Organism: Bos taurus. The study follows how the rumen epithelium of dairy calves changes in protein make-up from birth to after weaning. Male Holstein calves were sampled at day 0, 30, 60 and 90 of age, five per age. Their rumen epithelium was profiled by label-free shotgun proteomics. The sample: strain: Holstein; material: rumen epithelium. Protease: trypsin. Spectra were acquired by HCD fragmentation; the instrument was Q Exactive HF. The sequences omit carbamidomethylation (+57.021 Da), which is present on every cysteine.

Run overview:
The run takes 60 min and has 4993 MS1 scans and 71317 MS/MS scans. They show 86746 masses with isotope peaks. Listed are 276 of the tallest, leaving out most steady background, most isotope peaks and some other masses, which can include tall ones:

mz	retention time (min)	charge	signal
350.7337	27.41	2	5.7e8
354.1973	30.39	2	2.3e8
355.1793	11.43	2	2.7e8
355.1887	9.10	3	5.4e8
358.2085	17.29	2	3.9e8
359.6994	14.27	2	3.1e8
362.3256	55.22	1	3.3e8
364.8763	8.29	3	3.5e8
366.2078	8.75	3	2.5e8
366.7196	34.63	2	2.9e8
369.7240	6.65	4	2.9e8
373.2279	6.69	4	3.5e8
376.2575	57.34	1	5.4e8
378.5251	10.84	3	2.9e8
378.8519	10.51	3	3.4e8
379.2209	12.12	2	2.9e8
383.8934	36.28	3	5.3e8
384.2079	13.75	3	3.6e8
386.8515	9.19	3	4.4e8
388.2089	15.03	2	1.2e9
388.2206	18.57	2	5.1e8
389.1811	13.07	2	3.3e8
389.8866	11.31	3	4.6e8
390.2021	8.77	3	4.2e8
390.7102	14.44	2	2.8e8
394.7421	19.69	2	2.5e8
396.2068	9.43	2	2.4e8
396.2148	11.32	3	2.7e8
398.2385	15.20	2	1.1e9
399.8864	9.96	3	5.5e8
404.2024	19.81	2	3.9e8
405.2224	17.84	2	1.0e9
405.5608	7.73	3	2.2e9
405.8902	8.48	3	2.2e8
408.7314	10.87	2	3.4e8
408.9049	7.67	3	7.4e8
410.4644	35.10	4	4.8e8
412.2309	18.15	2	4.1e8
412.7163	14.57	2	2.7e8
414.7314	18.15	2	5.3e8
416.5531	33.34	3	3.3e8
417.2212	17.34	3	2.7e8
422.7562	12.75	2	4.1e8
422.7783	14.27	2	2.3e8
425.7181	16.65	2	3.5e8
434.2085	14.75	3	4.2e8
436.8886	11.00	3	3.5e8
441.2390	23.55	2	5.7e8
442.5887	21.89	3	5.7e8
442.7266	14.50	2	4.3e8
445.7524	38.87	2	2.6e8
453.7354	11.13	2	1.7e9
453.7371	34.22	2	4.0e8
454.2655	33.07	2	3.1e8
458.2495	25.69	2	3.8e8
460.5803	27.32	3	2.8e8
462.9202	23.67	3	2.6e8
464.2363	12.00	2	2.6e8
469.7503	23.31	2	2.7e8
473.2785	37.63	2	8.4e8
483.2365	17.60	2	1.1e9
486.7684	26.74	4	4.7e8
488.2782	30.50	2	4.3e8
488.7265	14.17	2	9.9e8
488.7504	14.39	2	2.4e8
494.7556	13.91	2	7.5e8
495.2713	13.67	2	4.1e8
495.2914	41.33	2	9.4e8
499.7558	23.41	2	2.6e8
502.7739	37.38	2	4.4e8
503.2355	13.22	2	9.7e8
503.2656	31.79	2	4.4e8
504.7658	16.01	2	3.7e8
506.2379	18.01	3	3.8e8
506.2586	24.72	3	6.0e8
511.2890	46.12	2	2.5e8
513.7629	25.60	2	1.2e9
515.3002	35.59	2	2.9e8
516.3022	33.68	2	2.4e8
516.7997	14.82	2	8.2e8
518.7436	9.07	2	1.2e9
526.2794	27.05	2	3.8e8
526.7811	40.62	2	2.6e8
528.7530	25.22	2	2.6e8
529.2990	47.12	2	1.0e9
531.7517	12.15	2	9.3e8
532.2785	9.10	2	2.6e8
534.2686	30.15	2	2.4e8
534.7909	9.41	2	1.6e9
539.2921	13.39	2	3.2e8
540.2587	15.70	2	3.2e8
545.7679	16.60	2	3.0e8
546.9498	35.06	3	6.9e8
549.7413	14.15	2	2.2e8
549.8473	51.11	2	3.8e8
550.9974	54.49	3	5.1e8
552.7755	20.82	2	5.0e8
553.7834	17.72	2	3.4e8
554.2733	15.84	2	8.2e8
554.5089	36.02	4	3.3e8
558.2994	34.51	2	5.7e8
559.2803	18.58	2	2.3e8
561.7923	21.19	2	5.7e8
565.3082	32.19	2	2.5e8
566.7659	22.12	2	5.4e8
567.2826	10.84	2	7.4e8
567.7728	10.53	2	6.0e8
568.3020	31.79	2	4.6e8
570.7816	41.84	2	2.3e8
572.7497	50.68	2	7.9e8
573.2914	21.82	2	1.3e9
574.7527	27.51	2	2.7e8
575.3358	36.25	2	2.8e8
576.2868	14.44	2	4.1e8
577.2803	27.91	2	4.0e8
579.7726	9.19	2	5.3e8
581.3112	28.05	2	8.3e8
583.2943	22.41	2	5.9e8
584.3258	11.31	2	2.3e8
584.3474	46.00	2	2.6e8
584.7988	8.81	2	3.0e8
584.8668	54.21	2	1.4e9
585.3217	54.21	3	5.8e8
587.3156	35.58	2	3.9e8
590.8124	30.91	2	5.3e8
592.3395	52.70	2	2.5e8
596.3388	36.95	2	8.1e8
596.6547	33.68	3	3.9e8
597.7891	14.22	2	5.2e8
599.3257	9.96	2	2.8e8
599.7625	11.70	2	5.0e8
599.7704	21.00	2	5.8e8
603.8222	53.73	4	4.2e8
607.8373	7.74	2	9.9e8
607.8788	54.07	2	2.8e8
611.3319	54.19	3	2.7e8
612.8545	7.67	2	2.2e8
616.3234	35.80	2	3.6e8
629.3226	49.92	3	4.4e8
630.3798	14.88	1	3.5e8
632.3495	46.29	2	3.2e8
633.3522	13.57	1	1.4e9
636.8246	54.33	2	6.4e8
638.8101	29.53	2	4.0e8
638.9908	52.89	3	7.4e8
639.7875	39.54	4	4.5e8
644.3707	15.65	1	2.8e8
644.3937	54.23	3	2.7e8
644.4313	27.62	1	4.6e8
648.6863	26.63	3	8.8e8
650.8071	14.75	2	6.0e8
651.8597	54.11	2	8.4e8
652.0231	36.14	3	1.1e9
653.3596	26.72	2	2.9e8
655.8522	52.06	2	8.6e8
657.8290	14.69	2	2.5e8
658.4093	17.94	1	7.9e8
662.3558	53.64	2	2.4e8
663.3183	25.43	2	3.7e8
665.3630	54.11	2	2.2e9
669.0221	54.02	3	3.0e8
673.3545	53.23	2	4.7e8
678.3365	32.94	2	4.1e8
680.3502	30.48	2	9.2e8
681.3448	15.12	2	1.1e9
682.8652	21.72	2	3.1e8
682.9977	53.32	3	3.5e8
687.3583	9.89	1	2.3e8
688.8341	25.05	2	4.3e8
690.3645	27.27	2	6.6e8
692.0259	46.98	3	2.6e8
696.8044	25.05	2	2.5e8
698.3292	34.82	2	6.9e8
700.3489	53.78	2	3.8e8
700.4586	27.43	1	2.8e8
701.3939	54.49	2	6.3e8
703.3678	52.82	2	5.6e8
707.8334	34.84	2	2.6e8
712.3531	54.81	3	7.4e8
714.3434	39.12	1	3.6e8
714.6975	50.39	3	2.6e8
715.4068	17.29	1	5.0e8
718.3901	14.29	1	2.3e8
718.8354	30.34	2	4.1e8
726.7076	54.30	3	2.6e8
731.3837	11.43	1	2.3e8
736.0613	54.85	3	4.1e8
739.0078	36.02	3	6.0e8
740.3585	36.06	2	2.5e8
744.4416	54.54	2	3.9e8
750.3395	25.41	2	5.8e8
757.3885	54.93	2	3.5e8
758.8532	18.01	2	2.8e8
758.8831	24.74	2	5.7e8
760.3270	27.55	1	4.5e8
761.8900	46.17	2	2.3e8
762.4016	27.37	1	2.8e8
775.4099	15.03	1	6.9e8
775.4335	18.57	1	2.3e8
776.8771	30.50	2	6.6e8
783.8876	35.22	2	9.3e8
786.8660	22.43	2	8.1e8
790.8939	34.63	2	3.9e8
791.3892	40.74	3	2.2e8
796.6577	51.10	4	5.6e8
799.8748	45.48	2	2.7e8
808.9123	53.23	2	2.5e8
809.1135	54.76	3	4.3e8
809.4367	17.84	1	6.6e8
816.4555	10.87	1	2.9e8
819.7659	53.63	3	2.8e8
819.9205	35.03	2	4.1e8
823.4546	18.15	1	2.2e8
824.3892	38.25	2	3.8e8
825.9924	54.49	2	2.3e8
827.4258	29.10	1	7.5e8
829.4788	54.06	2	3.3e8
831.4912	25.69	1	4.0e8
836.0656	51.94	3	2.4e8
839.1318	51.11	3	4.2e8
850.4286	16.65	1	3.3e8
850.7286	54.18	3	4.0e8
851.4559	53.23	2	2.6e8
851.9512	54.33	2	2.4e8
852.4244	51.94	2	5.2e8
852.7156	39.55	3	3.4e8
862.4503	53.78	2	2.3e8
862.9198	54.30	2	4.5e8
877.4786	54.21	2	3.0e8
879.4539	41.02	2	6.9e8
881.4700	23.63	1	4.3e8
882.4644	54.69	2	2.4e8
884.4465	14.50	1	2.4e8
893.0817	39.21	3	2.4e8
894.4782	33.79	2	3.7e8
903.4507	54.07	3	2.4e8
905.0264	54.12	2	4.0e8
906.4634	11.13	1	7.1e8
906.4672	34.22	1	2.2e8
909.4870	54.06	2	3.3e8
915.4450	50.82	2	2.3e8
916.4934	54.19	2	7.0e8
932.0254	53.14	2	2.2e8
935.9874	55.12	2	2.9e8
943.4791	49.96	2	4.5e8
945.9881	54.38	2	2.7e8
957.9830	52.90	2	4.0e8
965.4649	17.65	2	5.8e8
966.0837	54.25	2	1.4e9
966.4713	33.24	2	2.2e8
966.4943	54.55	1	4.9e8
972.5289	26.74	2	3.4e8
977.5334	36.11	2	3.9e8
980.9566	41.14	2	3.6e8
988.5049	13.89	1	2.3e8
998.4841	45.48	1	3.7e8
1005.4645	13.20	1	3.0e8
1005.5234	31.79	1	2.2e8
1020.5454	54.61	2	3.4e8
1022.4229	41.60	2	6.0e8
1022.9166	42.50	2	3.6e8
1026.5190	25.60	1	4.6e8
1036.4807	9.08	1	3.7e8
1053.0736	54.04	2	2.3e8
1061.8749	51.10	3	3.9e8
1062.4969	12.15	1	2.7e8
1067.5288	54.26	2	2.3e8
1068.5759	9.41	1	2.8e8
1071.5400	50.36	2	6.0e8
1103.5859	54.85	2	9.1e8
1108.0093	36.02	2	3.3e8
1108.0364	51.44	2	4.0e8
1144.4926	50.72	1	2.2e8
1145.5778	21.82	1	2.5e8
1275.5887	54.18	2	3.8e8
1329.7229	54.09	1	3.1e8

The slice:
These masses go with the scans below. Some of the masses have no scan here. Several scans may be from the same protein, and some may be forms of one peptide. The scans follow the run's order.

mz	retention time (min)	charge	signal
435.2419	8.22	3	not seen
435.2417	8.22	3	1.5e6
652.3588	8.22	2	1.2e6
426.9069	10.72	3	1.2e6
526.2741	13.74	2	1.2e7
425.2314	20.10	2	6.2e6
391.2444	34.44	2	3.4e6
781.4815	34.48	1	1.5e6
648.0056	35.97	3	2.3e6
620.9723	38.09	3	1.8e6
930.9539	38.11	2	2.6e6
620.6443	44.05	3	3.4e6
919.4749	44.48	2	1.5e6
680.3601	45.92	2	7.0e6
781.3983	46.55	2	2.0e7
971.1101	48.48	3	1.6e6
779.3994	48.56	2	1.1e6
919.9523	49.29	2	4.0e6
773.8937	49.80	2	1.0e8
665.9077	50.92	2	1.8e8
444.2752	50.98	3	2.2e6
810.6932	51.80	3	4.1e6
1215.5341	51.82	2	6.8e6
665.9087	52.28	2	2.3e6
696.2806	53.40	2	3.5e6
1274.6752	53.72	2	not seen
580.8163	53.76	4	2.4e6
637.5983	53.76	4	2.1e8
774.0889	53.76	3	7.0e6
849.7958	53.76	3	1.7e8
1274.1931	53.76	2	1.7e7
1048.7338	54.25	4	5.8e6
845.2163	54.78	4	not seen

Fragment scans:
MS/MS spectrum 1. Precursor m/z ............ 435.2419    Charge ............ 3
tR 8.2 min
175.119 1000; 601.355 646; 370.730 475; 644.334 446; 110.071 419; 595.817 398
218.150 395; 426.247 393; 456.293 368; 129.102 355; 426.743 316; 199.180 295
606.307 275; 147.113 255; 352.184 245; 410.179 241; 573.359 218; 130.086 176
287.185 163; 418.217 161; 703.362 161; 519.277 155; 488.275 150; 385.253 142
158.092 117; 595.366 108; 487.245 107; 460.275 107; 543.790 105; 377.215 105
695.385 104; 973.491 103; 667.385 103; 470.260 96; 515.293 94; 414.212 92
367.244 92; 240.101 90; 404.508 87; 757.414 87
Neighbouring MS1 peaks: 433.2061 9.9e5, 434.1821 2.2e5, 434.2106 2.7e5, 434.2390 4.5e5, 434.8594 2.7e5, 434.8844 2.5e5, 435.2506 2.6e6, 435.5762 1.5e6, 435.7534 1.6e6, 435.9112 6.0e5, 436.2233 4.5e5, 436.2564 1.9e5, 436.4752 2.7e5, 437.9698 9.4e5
Ranked matches: {"IPRPHPSTAEAK": "99%"}
From: La ribonucleoprotein 4 (LARP4, F1MHD9)
Fragment ions: 175.12 -> b3-H2O(2+), 601.36 -> b5, 110.07 -> immonium H, 595.82 -> y11(2+), 218.15 -> y2, 129.10 -> y1-H2O, 606.31 -> y6, 147.11 -> y1, 352.18 -> y7(2+), 573.36 -> a5, 130.09 -> y1-NH3, 703.36 -> y7, 519.28 -> y5, 488.28 -> internal-PRPH, 543.79 -> b10(2+), 470.26 -> b9-H2O(2+), 367.24 -> b3

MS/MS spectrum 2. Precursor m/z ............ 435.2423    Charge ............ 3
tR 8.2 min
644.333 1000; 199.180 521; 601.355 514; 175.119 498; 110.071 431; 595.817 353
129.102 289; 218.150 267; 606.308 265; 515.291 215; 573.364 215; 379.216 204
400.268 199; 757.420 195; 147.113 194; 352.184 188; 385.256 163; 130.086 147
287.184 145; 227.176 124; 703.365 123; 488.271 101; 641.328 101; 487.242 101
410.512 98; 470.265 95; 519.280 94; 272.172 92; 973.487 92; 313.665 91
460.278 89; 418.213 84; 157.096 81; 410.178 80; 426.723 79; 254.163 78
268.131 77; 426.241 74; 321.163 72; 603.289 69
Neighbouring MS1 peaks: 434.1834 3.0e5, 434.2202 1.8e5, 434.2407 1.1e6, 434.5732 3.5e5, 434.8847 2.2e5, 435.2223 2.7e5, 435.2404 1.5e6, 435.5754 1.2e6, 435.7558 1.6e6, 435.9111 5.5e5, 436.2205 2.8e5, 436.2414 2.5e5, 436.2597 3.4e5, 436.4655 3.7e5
The same precursor as scan 1 and at about the same time. Recurring here: that scan's b5, y1, y2, y5, y6, y7, y7(2+) and y11(2+).
Ranked matches: {"IPRPHPSTAEAK": "99%"}
From: La ribonucleoprotein 4 (LARP4, F1MHD9)
Fragment ions: 601.36 -> b5, 175.12 -> b3-H2O(2+), 110.07 -> immonium H, 595.82 -> y11(2+), 129.10 -> y1-H2O, 218.15 -> y2, 606.31 -> y6, 573.36 -> a5, 147.11 -> y1, 352.18 -> y7(2+), 130.09 -> y1-NH3, 703.37 -> y7, 488.27 -> internal-PRPH, 470.27 -> b9-H2O(2+), 519.28 -> y5, 254.16 -> internal-PR

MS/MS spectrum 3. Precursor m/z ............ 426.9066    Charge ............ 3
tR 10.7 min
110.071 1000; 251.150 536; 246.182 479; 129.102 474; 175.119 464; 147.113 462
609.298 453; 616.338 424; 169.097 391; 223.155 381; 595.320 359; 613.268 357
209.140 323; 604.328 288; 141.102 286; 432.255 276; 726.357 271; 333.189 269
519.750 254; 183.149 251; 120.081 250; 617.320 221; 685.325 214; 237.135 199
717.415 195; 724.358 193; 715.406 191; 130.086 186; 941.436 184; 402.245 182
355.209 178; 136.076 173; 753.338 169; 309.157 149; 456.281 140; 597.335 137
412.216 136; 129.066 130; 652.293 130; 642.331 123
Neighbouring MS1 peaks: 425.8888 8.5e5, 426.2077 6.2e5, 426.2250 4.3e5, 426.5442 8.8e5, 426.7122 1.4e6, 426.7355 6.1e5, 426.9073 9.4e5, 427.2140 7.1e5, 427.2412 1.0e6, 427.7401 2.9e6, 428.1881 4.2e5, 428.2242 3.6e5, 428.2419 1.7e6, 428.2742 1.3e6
Ranked matches: {"KVVEPEEIHAK": "75%", "other": "25%"}
From: Methanethiol oxidase (SELENBP1, Q2KJ32), if the peptide is right
Fragment ions: 110.07 -> immonium H, 129.10 -> y1-H2O, 147.11 -> y1, 130.09 -> y1-NH3, 355.21 -> y3, 456.28 -> b4, 597.34 -> y5, 412.22 -> y7(2+)

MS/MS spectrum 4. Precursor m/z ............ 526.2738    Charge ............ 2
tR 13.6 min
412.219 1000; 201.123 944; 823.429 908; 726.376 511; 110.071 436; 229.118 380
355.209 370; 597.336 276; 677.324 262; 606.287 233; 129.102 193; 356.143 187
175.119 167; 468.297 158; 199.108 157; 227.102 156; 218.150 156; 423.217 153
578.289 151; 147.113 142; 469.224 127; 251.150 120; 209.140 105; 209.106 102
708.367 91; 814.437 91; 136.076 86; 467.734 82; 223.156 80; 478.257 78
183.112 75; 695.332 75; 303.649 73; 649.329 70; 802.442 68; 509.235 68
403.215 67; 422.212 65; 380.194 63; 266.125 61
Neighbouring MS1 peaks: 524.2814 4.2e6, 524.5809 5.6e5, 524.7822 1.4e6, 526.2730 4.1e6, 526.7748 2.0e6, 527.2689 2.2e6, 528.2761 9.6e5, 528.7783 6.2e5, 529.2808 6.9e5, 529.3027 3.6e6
Ranked matches: {"VEPEEIHAK": "99%"}
From: Methanethiol oxidase (SELENBP1, Q2KJ32)
Fragment ions: 412.22 -> y7(2+), 201.12 -> a2, 823.43 -> y7, 726.38 -> y6, 110.07 -> immonium H, 229.12 -> b2, 355.21 -> y3, 597.34 -> y5, 677.32 -> internal-PEEIHA, 606.29 -> internal-PEEIH, 129.10 -> y1-H2O, 356.14 -> internal-EPE, 468.30 -> y4, 199.11 -> internal-EP-CO, 227.10 -> internal-EP, 218.15 -> y2, 147.11 -> y1, 251.15 -> internal-IH, 708.37 -> y6-H2O, 467.73 -> y8-H2O(2+), 223.16 -> internal-IH-CO, 509.24 -> internal-EEIH, 403.22 -> y7-H2O(2+), 380.19 -> internal-EIH

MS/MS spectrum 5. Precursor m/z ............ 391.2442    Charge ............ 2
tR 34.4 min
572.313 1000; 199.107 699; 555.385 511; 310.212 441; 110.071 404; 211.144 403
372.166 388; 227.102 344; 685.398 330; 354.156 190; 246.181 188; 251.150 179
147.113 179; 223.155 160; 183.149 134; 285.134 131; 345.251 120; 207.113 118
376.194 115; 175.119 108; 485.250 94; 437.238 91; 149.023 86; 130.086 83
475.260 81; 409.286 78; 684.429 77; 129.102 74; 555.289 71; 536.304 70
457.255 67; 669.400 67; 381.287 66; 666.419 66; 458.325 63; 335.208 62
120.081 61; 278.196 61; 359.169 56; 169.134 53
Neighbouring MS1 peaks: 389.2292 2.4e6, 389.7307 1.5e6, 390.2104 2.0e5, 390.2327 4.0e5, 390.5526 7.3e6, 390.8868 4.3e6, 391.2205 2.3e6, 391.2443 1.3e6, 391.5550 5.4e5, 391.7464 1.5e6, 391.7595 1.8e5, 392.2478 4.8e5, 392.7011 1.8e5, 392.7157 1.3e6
Ranked matches: {"PEPLVVK": "99%"}
From: Methanethiol oxidase (SELENBP1, Q2KJ32)
Fragment ions: 199.11 -> a2, 555.39 -> y5, 310.21 -> internal-PLV, 227.10 -> b2, 246.18 -> y2, 147.11 -> y1, 345.25 -> y3, 437.24 -> b4, 130.09 -> y1-NH3, 684.43 -> y6, 129.10 -> y1-H2O, 536.30 -> b5, 666.42 -> y6-H2O, 278.20 -> y5(2+)

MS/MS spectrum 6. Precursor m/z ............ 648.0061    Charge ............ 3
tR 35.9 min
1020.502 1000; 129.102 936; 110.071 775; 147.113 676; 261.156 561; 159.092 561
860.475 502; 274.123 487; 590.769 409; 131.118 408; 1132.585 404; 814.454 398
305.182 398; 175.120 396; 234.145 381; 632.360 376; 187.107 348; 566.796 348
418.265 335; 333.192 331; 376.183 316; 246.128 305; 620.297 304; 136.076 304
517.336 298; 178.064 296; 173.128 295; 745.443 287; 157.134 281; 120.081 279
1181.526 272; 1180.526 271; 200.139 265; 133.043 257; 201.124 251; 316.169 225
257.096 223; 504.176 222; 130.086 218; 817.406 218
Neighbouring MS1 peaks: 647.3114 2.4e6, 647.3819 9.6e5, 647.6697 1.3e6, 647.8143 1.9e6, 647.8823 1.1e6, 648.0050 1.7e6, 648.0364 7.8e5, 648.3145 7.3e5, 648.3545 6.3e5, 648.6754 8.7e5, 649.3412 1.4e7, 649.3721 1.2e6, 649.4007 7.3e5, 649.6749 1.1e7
Ranked matches: unknown
Several fragments fit a peptide of similar m/z: ICCDLDVLASK [z=2] - 147.11 -> y1, 234.15 -> y2, 274.12 -> b2, 305.18 -> y3, 418.27 -> y4, 517.34 -> y5, 632.36 -> y6, 745.44 -> y7, 860.48 -> y8, 1020.50 -> y9, 1180.53 -> y10

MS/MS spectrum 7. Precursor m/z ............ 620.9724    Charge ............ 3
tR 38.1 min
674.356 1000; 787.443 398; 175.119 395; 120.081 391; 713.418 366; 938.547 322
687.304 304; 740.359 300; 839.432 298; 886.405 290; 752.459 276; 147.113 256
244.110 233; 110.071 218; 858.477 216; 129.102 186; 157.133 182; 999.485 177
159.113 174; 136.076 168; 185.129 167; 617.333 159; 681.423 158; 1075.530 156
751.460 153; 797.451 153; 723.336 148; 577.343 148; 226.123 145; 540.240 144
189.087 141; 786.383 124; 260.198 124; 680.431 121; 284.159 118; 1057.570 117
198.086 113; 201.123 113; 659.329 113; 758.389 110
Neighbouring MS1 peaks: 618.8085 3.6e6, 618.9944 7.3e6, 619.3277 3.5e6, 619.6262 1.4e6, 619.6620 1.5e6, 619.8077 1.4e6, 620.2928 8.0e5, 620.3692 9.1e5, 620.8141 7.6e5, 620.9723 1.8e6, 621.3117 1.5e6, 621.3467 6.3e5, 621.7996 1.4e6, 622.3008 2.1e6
Ranked matches: {"PAADQGFVGCALGSNIQR": "90%"}
From: Methanethiol oxidase (SELENBP1, Q2KJ32)
Fragment ions: 674.36 -> y6, 787.44 -> y7, 175.12 -> y1, 120.08 -> immonium F, 687.30 -> b7, 858.48 -> y8, 617.33 -> y5, 1075.53 -> y10, 540.24 -> b6, 786.38 -> b8

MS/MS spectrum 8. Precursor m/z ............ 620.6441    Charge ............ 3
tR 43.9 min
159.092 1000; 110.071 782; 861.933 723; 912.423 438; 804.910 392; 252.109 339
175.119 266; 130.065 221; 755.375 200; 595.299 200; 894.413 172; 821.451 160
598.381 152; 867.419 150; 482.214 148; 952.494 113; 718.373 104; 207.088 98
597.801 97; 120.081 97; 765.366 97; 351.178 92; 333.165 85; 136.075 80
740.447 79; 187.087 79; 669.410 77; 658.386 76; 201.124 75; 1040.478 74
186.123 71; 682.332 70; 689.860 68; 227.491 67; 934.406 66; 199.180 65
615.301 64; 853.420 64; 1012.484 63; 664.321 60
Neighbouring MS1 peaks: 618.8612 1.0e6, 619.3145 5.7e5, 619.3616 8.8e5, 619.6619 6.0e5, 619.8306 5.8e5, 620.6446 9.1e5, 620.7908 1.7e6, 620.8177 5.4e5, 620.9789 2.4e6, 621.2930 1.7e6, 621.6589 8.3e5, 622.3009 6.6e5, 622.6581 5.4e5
Ranked matches: {"HNVMISTEWAAPNVLR + a sodium ion in place of a proton (+21.982 Da) (site open)": "90%"}
From: Methanethiol oxidase (SELENBP1, Q2KJ32)
Fragment ions: 159.09 -> immonium W, 110.07 -> immonium H, 861.93 -> y15(2+), 804.91 -> y14(2+), 252.11 -> b2, 175.12 -> y1, 755.38 -> y13(2+), 595.30 -> b5, 482.21 -> b4, 765.37 -> b7-H2O, 351.18 -> b3, 333.17 -> b3-H2O, 740.45 -> y7, 669.41 -> y6, 201.12 -> internal-IS, 682.33 -> b6, 689.86 -> y12(2+), 934.41 -> b8, 853.42 -> y15-NH3(2+), 664.32 -> b6-H2O

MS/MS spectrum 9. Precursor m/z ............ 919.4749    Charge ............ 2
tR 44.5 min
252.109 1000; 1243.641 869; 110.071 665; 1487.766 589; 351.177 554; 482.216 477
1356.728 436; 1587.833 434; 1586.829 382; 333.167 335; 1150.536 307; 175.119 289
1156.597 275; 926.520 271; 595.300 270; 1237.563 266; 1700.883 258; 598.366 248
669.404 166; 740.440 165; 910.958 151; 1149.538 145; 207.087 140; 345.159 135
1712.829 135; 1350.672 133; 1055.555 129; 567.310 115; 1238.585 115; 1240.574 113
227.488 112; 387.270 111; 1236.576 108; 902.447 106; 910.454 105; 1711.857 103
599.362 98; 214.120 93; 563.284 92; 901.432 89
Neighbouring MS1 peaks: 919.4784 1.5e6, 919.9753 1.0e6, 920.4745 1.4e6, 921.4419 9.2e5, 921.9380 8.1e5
Relative to scan 8, the neutral mass is about 21.98 Da lighter. Shared peaks include that scan's b2, b3, b4, b5, y1, y6 and y7.
Ranked matches: {"HNVMISTEWAAPNVLR": "99%"}
From: Methanethiol oxidase (SELENBP1, Q2KJ32)
Fragment ions: 252.11 -> b2, 1243.64 -> y11, 110.07 -> immonium H, 1487.77 -> y13, 351.18 -> b3, 482.22 -> b4, 1356.73 -> y12, 1587.83 -> y14 isotope, 1586.83 -> y14, 333.17 -> b3-H2O, 175.12 -> y1, 926.52 -> y8, 595.30 -> b5, 1700.88 -> y15, 598.37 -> y5, 669.40 -> y6, 740.44 -> y7, 910.96 -> prec-NH3(2+), 345.16 -> internal-NVM, 1055.56 -> y9, 567.31 -> a5, 1240.57 -> b11, 387.27 -> y3, 214.12 -> internal-NV

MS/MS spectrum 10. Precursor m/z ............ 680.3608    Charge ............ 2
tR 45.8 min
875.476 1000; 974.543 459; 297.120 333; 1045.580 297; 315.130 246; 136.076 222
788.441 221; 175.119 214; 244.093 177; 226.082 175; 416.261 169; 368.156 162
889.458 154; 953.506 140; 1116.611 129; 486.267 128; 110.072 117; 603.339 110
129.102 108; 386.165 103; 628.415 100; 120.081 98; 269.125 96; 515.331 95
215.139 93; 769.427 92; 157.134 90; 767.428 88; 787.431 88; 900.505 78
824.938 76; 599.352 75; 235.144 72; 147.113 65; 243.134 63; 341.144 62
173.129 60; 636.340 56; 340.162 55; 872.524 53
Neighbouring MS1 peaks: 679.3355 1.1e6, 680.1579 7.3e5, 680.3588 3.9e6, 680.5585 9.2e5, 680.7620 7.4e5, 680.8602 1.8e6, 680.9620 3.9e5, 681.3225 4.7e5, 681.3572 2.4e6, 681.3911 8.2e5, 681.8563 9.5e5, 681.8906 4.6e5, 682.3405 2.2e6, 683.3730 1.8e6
Ranked matches: {"ENAAVSCLVGALR": "90%"}
From: FAS-associated death domain protein (FADD, Q645M6)
Fragment ions: 875.48 -> y8, 974.54 -> y9, 297.12 -> b3-H2O, 1045.58 -> y10, 315.13 -> b3, 788.44 -> y7, 175.12 -> y1, 244.09 -> b2, 226.08 -> b2-H2O, 416.26 -> y4, 368.16 -> b4-H2O, 1116.61 -> y11, 386.17 -> b4, 628.42 -> y6, 515.33 -> y5

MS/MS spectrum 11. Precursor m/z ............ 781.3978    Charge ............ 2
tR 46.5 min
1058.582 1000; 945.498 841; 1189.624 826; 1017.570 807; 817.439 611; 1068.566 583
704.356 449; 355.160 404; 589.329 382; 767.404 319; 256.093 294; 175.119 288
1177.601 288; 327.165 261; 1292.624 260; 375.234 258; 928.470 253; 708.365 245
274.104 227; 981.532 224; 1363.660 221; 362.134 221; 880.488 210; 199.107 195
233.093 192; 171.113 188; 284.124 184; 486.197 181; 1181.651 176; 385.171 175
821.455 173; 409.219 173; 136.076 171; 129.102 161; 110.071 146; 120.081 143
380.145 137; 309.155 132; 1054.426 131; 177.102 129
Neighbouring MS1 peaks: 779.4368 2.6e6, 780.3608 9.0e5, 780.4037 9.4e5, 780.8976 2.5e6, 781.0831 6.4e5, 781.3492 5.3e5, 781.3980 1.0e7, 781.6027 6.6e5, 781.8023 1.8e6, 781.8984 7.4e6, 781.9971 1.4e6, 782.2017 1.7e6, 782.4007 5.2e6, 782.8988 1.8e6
Ranked matches: {"EGSVMLQIDVDTVR": "99%"}
From: Methanethiol oxidase (SELENBP1, Q2KJ32)
Fragment ions: 1058.58 -> y9, 945.50 -> y8, 1189.62 -> y10, 817.44 -> y7, 704.36 -> y6, 355.16 -> b4-H2O, 589.33 -> y5, 256.09 -> b3-H2O, 175.12 -> y1, 375.23 -> y3, 928.47 -> y8-NH3, 708.37 -> y13-NH3(2+), 274.10 -> b3, 486.20 -> b5-H2O, 409.22 -> y7(2+)

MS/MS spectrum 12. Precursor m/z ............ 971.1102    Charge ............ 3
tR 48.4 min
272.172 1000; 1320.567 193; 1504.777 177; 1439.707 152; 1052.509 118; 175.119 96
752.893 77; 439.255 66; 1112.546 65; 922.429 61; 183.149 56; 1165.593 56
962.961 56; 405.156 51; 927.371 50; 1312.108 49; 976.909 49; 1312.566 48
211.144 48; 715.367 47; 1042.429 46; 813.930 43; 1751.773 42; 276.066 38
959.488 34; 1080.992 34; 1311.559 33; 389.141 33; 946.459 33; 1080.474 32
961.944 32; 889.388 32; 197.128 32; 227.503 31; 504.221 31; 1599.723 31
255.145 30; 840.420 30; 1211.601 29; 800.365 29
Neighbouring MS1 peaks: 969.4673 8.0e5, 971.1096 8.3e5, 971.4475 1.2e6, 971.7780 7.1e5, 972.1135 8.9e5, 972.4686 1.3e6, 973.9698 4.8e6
Ranked matches: unidentified

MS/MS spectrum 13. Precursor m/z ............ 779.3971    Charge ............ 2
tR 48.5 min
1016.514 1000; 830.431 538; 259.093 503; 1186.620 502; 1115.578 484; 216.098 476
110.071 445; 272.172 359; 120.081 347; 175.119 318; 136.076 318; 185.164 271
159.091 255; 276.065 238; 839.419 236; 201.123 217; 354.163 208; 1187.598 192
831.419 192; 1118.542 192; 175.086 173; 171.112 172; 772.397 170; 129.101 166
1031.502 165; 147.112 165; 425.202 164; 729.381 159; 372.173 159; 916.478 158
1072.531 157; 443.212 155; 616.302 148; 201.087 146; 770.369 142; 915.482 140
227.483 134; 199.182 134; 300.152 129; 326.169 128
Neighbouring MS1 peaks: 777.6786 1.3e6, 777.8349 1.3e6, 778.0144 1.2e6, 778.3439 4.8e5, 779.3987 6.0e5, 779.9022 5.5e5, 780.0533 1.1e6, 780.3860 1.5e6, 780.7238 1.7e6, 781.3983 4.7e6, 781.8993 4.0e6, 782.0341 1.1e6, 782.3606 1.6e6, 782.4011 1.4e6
Ranked matches: {"EEIAVWTNLTEPR": "98%"}
From: Homeobox protein (PITX1, A0AAA9T6E0)
Fragment ions: 1016.51 -> y8, 830.43 -> y7, 259.09 -> b2, 1186.62 -> y10, 1115.58 -> y9, 216.10 -> internal-TN, 272.17 -> y2, 175.12 -> y1, 159.09 -> immonium W, 354.16 -> b3-H2O, 171.11 -> internal-AV, 425.20 -> b4-H2O, 729.38 -> y6, 372.17 -> b3, 443.21 -> b4

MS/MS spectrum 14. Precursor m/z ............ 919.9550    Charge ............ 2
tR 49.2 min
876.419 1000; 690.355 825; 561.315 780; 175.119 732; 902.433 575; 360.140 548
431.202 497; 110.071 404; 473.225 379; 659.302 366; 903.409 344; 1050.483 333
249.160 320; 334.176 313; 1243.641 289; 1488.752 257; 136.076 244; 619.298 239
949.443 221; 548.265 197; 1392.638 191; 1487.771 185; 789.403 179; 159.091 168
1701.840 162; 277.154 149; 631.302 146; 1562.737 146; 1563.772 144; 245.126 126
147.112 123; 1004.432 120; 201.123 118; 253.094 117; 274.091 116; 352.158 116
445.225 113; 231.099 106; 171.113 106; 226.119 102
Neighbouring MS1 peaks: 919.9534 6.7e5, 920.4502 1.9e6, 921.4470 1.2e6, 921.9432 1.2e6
Ranked matches: {"HN[Deamidated]VMISTEWAAPNVLR": "30%", "other": "70%"}
From: Methanethiol oxidase (SELENBP1, Q2KJ32), if the peptide is right
Fragment ions: 175.12 -> y1, 110.07 -> immonium H, 1243.64 -> y11, 1487.77 -> y13, 159.09 -> immonium W, 1701.84 -> y15, 253.09 -> b2, 352.16 -> b3

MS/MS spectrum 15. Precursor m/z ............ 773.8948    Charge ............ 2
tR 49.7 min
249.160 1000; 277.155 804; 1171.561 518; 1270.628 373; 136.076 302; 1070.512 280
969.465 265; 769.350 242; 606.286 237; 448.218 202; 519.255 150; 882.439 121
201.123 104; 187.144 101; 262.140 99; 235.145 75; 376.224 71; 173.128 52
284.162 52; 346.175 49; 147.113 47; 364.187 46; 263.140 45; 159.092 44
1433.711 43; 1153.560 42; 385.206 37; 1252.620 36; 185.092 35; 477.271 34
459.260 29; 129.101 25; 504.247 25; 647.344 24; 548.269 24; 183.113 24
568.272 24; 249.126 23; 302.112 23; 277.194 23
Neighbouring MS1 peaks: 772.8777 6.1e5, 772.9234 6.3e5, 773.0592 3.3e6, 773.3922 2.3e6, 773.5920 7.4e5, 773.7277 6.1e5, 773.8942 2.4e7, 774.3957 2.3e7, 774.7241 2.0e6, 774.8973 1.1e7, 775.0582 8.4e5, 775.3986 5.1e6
Ranked matches: {"LYVTTSLYSAWDK": "99%"}
From: Methanethiol oxidase (SELENBP1, Q2KJ32)
Fragment ions: 249.16 -> a2, 277.16 -> b2, 1171.56 -> y10, 1270.63 -> y11, 136.08 -> immonium Y, 1070.51 -> y9, 969.47 -> y8, 769.35 -> y6, 606.29 -> y5, 448.22 -> y3, 519.26 -> y4, 882.44 -> y7, 201.12 -> internal-VT, 262.14 -> y2, 235.15 -> internal-YV-CO, 376.22 -> b3, 173.13 -> internal-VT-CO, 346.18 -> internal-YVT-H2O, 147.11 -> y1, 364.19 -> internal-YVT, 263.14 -> internal-YV, 159.09 -> immonium W, 1153.56 -> y10-H2O, 1252.62 -> y11-H2O, 477.27 -> b4, 459.26 -> b4-H2O, 129.10 -> y1-H2O, 647.34 -> b6-H2O, 183.11 -> internal-VT-H2O, 302.11 -> internal-WD

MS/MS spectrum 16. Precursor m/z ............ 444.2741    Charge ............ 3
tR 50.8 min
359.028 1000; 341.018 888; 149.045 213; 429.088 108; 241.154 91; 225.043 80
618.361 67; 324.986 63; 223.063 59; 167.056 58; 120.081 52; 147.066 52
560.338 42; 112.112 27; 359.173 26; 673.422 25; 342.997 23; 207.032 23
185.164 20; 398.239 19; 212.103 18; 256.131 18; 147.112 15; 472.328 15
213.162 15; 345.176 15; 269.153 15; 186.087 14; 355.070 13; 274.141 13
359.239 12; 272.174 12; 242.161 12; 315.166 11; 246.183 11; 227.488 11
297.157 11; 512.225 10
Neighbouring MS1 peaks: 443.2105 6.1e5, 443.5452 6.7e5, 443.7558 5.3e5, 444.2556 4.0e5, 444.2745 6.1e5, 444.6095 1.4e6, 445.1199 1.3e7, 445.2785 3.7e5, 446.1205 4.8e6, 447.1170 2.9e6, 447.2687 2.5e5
Ranked matches: {"LVGQIFLGGSIVK": "90%"}
From: Methanethiol oxidase (SELENBP1, Q2KJ32)
Fragment ions: 120.08 -> immonium F, 560.34 -> y6, 673.42 -> y7, 185.16 -> a2, 398.24 -> b4, 147.11 -> y1, 213.16 -> b2, 246.18 -> y2

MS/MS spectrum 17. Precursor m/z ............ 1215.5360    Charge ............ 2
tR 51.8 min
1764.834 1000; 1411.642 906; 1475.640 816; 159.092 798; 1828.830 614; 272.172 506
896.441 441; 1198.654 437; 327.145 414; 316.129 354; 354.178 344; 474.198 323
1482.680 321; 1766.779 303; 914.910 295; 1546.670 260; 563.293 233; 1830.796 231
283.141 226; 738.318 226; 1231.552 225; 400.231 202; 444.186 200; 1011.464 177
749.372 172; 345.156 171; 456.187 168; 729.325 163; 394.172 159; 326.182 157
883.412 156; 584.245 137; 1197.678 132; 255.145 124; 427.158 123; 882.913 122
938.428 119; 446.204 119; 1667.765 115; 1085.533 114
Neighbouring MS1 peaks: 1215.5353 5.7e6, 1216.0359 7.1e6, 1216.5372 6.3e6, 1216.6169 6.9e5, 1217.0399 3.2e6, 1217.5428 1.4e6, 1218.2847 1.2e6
Ranked matches: {"GTWEQPGGAAPM[Oxidation]GYDFWYQPR": "99%"}
From: Methanethiol oxidase (SELENBP1, Q2KJ32)
Fragment ions: 1411.64 -> y11-CH4SO, 1475.64 -> y11, 159.09 -> immonium W, 272.17 -> y2, 896.44 -> y6, 327.15 -> b3-H2O, 316.13 -> internal-WE, 354.18 -> internal-PGGAA, 474.20 -> b4, 1482.68 -> y12-CH4SO, 914.91 -> y16(2+), 1546.67 -> y12, 563.29 -> y4, 283.14 -> internal-QPG, 738.32 -> y11(2+), 1231.55 -> y9, 400.23 -> y3, 444.19 -> internal-WEQ, 1011.46 -> y7, 749.37 -> y5, 345.16 -> b3, 456.19 -> b4-H2O, 729.33 -> y11-H2O(2+), 883.41 -> y16-CH4SO(2+) isotope, 584.25 -> b5-H2O, 255.15 -> y2-NH3, 882.91 -> y16-CH4SO(2+), 446.20 -> a4, 1667.77 -> y15-CH4SO

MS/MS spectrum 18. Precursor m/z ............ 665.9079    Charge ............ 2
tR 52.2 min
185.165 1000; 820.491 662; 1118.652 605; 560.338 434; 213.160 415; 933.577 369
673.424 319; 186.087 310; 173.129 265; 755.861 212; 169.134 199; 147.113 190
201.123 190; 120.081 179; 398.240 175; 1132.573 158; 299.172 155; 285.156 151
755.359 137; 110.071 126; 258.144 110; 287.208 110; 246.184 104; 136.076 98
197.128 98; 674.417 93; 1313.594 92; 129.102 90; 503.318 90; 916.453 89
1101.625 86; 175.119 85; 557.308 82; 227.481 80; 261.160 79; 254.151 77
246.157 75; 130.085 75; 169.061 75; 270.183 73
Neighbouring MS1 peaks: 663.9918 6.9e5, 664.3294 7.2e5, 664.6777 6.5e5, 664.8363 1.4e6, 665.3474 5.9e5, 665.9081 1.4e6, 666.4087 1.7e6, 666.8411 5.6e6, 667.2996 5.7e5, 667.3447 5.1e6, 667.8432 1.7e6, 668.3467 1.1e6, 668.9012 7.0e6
The same neutral mass as scan 16, at another charge. The peaks in common include that scan's b2, b4, y1, y2, y6 and y7.
Ranked matches: {"LVGQIFLGGSIVK": "99%"}
From: Methanethiol oxidase (SELENBP1, Q2KJ32)
Fragment ions: 185.17 -> a2, 820.49 -> y8, 1118.65 -> y11, 560.34 -> y6, 213.16 -> b2, 933.58 -> y9, 673.42 -> y7, 186.09 -> internal-GQ, 173.13 -> internal-SI-CO, 147.11 -> y1, 201.12 -> internal-SI, 120.08 -> immonium F, 398.24 -> b4, 299.17 -> internal-GQI, 285.16 -> internal-VGQ, 258.14 -> internal-GSI, 246.18 -> y2, 129.10 -> y1-H2O, 503.32 -> y5, 1101.63 -> y11-NH3, 261.16 -> internal-IF, 130.09 -> y1-NH3, 270.18 -> b3

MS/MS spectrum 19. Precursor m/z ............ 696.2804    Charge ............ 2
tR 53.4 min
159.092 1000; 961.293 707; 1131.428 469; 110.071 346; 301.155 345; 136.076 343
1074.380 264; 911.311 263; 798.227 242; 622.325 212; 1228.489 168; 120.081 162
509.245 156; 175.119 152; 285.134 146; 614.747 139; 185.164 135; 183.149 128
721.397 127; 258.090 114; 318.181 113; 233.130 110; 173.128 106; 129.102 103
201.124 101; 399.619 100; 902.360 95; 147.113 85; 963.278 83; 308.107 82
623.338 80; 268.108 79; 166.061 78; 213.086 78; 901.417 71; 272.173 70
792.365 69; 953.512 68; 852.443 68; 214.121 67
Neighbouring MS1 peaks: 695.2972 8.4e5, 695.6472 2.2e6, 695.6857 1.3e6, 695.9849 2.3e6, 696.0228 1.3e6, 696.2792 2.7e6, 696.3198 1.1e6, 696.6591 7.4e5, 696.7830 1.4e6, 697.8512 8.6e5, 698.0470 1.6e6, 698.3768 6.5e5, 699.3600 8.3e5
Ranked matches: {"YPGGDCSSDIWL with a sodium ion in place of a proton (+21.982 Da); the site is not settled": "40%", "other": "60%"}
From: Methanethiol oxidase (SELENBP1, Q2KJ32), if the peptide is right
Fragment ions: 159.09 -> immonium W, 961.29 -> b9, 1131.43 -> y10, 136.08 -> immonium Y, 1074.38 -> b10, 1228.49 -> y11, 318.18 -> y2, 233.13 -> a2, 902.36 -> y7

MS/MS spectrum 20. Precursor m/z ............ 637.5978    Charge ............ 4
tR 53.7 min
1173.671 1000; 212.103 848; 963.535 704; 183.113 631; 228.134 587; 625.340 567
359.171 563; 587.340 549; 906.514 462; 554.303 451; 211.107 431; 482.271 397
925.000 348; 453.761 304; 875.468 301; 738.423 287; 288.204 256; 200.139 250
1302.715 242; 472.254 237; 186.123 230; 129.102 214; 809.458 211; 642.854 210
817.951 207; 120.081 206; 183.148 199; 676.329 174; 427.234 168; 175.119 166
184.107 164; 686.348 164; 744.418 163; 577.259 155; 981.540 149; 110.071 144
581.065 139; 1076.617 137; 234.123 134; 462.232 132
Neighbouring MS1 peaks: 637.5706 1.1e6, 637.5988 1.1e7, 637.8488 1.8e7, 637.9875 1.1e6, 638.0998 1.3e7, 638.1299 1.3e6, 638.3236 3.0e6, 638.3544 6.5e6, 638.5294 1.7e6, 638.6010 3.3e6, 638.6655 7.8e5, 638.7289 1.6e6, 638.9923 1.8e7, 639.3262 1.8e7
Ranked matches: {"LNPNFLVDFGKEPLGPALAHELR": "99%"}
From: Methanethiol oxidase (SELENBP1, Q2KJ32)
Fragment ions: 1173.67 -> y11, 212.10 -> internal-NP, 963.54 -> y9, 228.13 -> b2, 625.34 -> y5, 359.17 -> internal-PNF, 587.34 -> y11(2+), 906.51 -> y8, 554.30 -> y4, 211.11 -> b2-NH3, 482.27 -> y9(2+), 925.00 -> y17(2+), 453.76 -> y8(2+), 875.47 -> y16(2+), 738.42 -> y6, 288.20 -> y2, 200.14 -> a2, 1302.72 -> y12, 472.25 -> internal-PNFL, 186.12 -> internal-GK, 809.46 -> y7, 642.85 -> y12-H2O(2+), 817.95 -> y15(2+), 120.08 -> immonium F, 175.12 -> y1, 184.11 -> internal-NP-CO, 686.35 -> internal-PNFLVD, 744.42 -> y14(2+), 981.54 -> y18(2+), 110.07 -> immonium H, 1076.62 -> y10, 462.23 -> internal-FGKE

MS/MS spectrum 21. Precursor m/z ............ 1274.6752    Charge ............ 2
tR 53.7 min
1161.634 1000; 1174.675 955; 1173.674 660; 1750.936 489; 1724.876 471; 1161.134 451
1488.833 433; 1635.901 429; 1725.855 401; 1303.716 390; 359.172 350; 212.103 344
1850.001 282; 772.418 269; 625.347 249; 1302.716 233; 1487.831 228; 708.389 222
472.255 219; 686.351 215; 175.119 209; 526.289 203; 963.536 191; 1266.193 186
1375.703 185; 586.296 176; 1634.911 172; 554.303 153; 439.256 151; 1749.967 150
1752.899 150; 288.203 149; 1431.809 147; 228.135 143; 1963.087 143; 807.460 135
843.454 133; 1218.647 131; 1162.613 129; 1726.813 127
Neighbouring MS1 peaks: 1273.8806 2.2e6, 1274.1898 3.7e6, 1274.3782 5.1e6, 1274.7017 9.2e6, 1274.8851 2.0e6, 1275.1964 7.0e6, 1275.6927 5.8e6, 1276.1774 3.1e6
Ranked matches: unidentified

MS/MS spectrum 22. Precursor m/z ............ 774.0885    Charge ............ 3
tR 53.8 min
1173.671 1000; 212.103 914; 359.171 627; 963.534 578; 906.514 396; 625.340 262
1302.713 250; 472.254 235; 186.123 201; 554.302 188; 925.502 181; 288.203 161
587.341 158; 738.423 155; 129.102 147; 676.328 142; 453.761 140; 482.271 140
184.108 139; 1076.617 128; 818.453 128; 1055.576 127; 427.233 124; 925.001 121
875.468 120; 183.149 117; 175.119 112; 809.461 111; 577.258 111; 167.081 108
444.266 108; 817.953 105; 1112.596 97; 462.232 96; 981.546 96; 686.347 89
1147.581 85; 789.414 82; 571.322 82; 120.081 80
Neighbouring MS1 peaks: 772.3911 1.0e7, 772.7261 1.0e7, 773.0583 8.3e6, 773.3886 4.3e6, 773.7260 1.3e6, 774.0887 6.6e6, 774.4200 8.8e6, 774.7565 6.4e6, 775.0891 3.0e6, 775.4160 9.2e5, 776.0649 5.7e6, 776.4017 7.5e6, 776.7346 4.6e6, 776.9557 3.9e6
Compared with scan 20, this peptide measures about 227.12 Da lighter. The two peak together, so the shorter may have broken off the longer in the ion source. The peaks in common include that scan's y10, y11, y11(2+), y12, y15(2+), y16(2+), y17(2+) and y18(2+).
Ranked matches: {"PNFLVDFGKEPLGPALAHELR": "99%"}
From: Methanethiol oxidase (SELENBP1, Q2KJ32)
Fragment ions: 1173.67 -> y11, 212.10 -> b2, 359.17 -> b3, 963.53 -> y9, 906.51 -> y8, 625.34 -> y5, 1302.71 -> y12, 472.25 -> b4, 186.12 -> internal-GK, 554.30 -> y4, 925.50 -> y17(2+) isotope, 288.20 -> y2, 587.34 -> y11(2+), 738.42 -> y6, 453.76 -> y8(2+), 482.27 -> y9(2+), 184.11 -> a2, 1076.62 -> y10, 818.45 -> y15(2+) isotope, 925.00 -> y17(2+), 875.47 -> y16(2+), 175.12 -> y1, 809.46 -> y7, 817.95 -> y15(2+), 462.23 -> internal-FGKE, 981.55 -> y18(2+), 686.35 -> b6, 1147.58 -> b10, 571.32 -> b5, 120.08 -> immonium F

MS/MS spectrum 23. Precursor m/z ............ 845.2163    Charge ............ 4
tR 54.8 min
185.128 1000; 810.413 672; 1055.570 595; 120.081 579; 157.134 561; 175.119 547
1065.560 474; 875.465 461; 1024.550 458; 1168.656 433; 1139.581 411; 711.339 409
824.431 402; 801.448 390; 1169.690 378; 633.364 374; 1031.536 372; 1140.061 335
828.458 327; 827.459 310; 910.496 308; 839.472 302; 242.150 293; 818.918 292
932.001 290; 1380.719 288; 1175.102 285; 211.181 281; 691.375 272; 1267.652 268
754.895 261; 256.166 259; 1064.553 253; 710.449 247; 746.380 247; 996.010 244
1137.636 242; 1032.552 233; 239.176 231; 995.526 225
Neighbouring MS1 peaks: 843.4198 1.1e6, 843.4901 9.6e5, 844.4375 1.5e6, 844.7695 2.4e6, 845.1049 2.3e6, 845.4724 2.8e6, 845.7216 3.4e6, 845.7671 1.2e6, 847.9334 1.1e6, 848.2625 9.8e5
Ranked matches: {"KLELAQSGLDLFTVLLQQNELNAEHTALLR": "90%"}
From: FAS-associated death domain protein (FADD, Q645M6)
Fragment ions: 185.13 -> internal-LA, 810.41 -> y14-NH3(2+), 1055.57 -> b10, 120.08 -> immonium F, 157.13 -> internal-LA-CO, 175.12 -> y1, 875.47 -> y15(2+), 1024.55 -> y9, 1168.66 -> b11, 828.46 -> b8 isotope, 827.46 -> b8, 910.50 -> y8, 839.47 -> y7, 242.15 -> internal-LQ, 818.92 -> y14(2+), 932.00 -> y16(2+), 1380.72 -> y12, 754.90 -> y13(2+), 746.38 -> y13-NH3(2+), 1137.64 -> y10

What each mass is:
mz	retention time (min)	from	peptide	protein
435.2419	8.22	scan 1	IPRPHPSTAEAK	LARP4
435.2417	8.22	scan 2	IPRPHPSTAEAK	LARP4
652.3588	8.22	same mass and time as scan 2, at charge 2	IPRPHPSTAEAK	LARP4
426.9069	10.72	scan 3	KVVEPEEIHAK (uncertain)	SELENBP1, if the peptide is right
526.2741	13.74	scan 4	VEPEEIHAK	SELENBP1
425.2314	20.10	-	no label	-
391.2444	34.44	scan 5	PEPLVVK	SELENBP1
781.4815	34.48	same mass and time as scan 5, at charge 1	PEPLVVK	SELENBP1
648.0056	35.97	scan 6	no label	-
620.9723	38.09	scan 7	PAADQGFVGCALGSNIQR	SELENBP1
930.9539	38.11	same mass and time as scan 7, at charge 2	PAADQGFVGCALGSNIQR	SELENBP1
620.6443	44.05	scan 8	HNVMISTEWAAPNVLR with a sodium ion in place of a proton (+21.982 Da); the site is not settled	SELENBP1
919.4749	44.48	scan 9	HNVMISTEWAAPNVLR	SELENBP1
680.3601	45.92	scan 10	ENAAVSCLVGALR	FADD
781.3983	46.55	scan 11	EGSVMLQIDVDTVR	SELENBP1
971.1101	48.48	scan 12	no label	-
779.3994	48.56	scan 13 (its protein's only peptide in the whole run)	EEIAVWTNLTEPR	PITX1 (rests on one peptide)
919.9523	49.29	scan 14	HN[Deamidated]VMISTEWAAPNVLR (only a guess)	SELENBP1, if the peptide is right
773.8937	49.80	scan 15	LYVTTSLYSAWDK	SELENBP1
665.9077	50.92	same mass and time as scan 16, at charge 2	LVGQIFLGGSIVK	SELENBP1
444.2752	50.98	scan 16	LVGQIFLGGSIVK	SELENBP1
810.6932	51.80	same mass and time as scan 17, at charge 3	GTWEQPGGAAPM[Oxidation]GYDFWYQPR	SELENBP1
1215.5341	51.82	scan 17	GTWEQPGGAAPM[Oxidation]GYDFWYQPR	SELENBP1
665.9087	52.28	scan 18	LVGQIFLGGSIVK	SELENBP1
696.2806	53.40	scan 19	YPGGDCSSDIWL with a sodium ion in place of a proton (+21.982 Da); the site is not settled (only a guess)	SELENBP1, if the peptide is right
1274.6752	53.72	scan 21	no label	-
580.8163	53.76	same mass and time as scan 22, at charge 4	PNFLVDFGKEPLGPALAHELR	SELENBP1
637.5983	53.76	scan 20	LNPNFLVDFGKEPLGPALAHELR	SELENBP1
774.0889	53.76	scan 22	PNFLVDFGKEPLGPALAHELR	SELENBP1
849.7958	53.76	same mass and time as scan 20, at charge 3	LNPNFLVDFGKEPLGPALAHELR	SELENBP1
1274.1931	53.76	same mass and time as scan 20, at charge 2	LNPNFLVDFGKEPLGPALAHELR	SELENBP1
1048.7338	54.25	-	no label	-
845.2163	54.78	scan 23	KLELAQSGLDLFTVLLQQNELNAEHTALLR	FADD

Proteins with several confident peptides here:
- Scans 4, 5, 7, 8, 9, 11, 15, 16, 17, 18, 20 and 22: 10 peptides of Methanethiol oxidase (SELENBP1, Q2KJ32). These scans cover residues 122-130, 175-211, 259-276, 345-357, 373-379, 399-411, 420-433 and 438-460 of its 472 residues. Scans 3, 14 and 19 may belong here too.
- Scans 10 and 23: 2 peptides of FAS-associated death domain protein (FADD, Q645M6). These scans cover residues 35-64 and 154-166 of its 209 residues.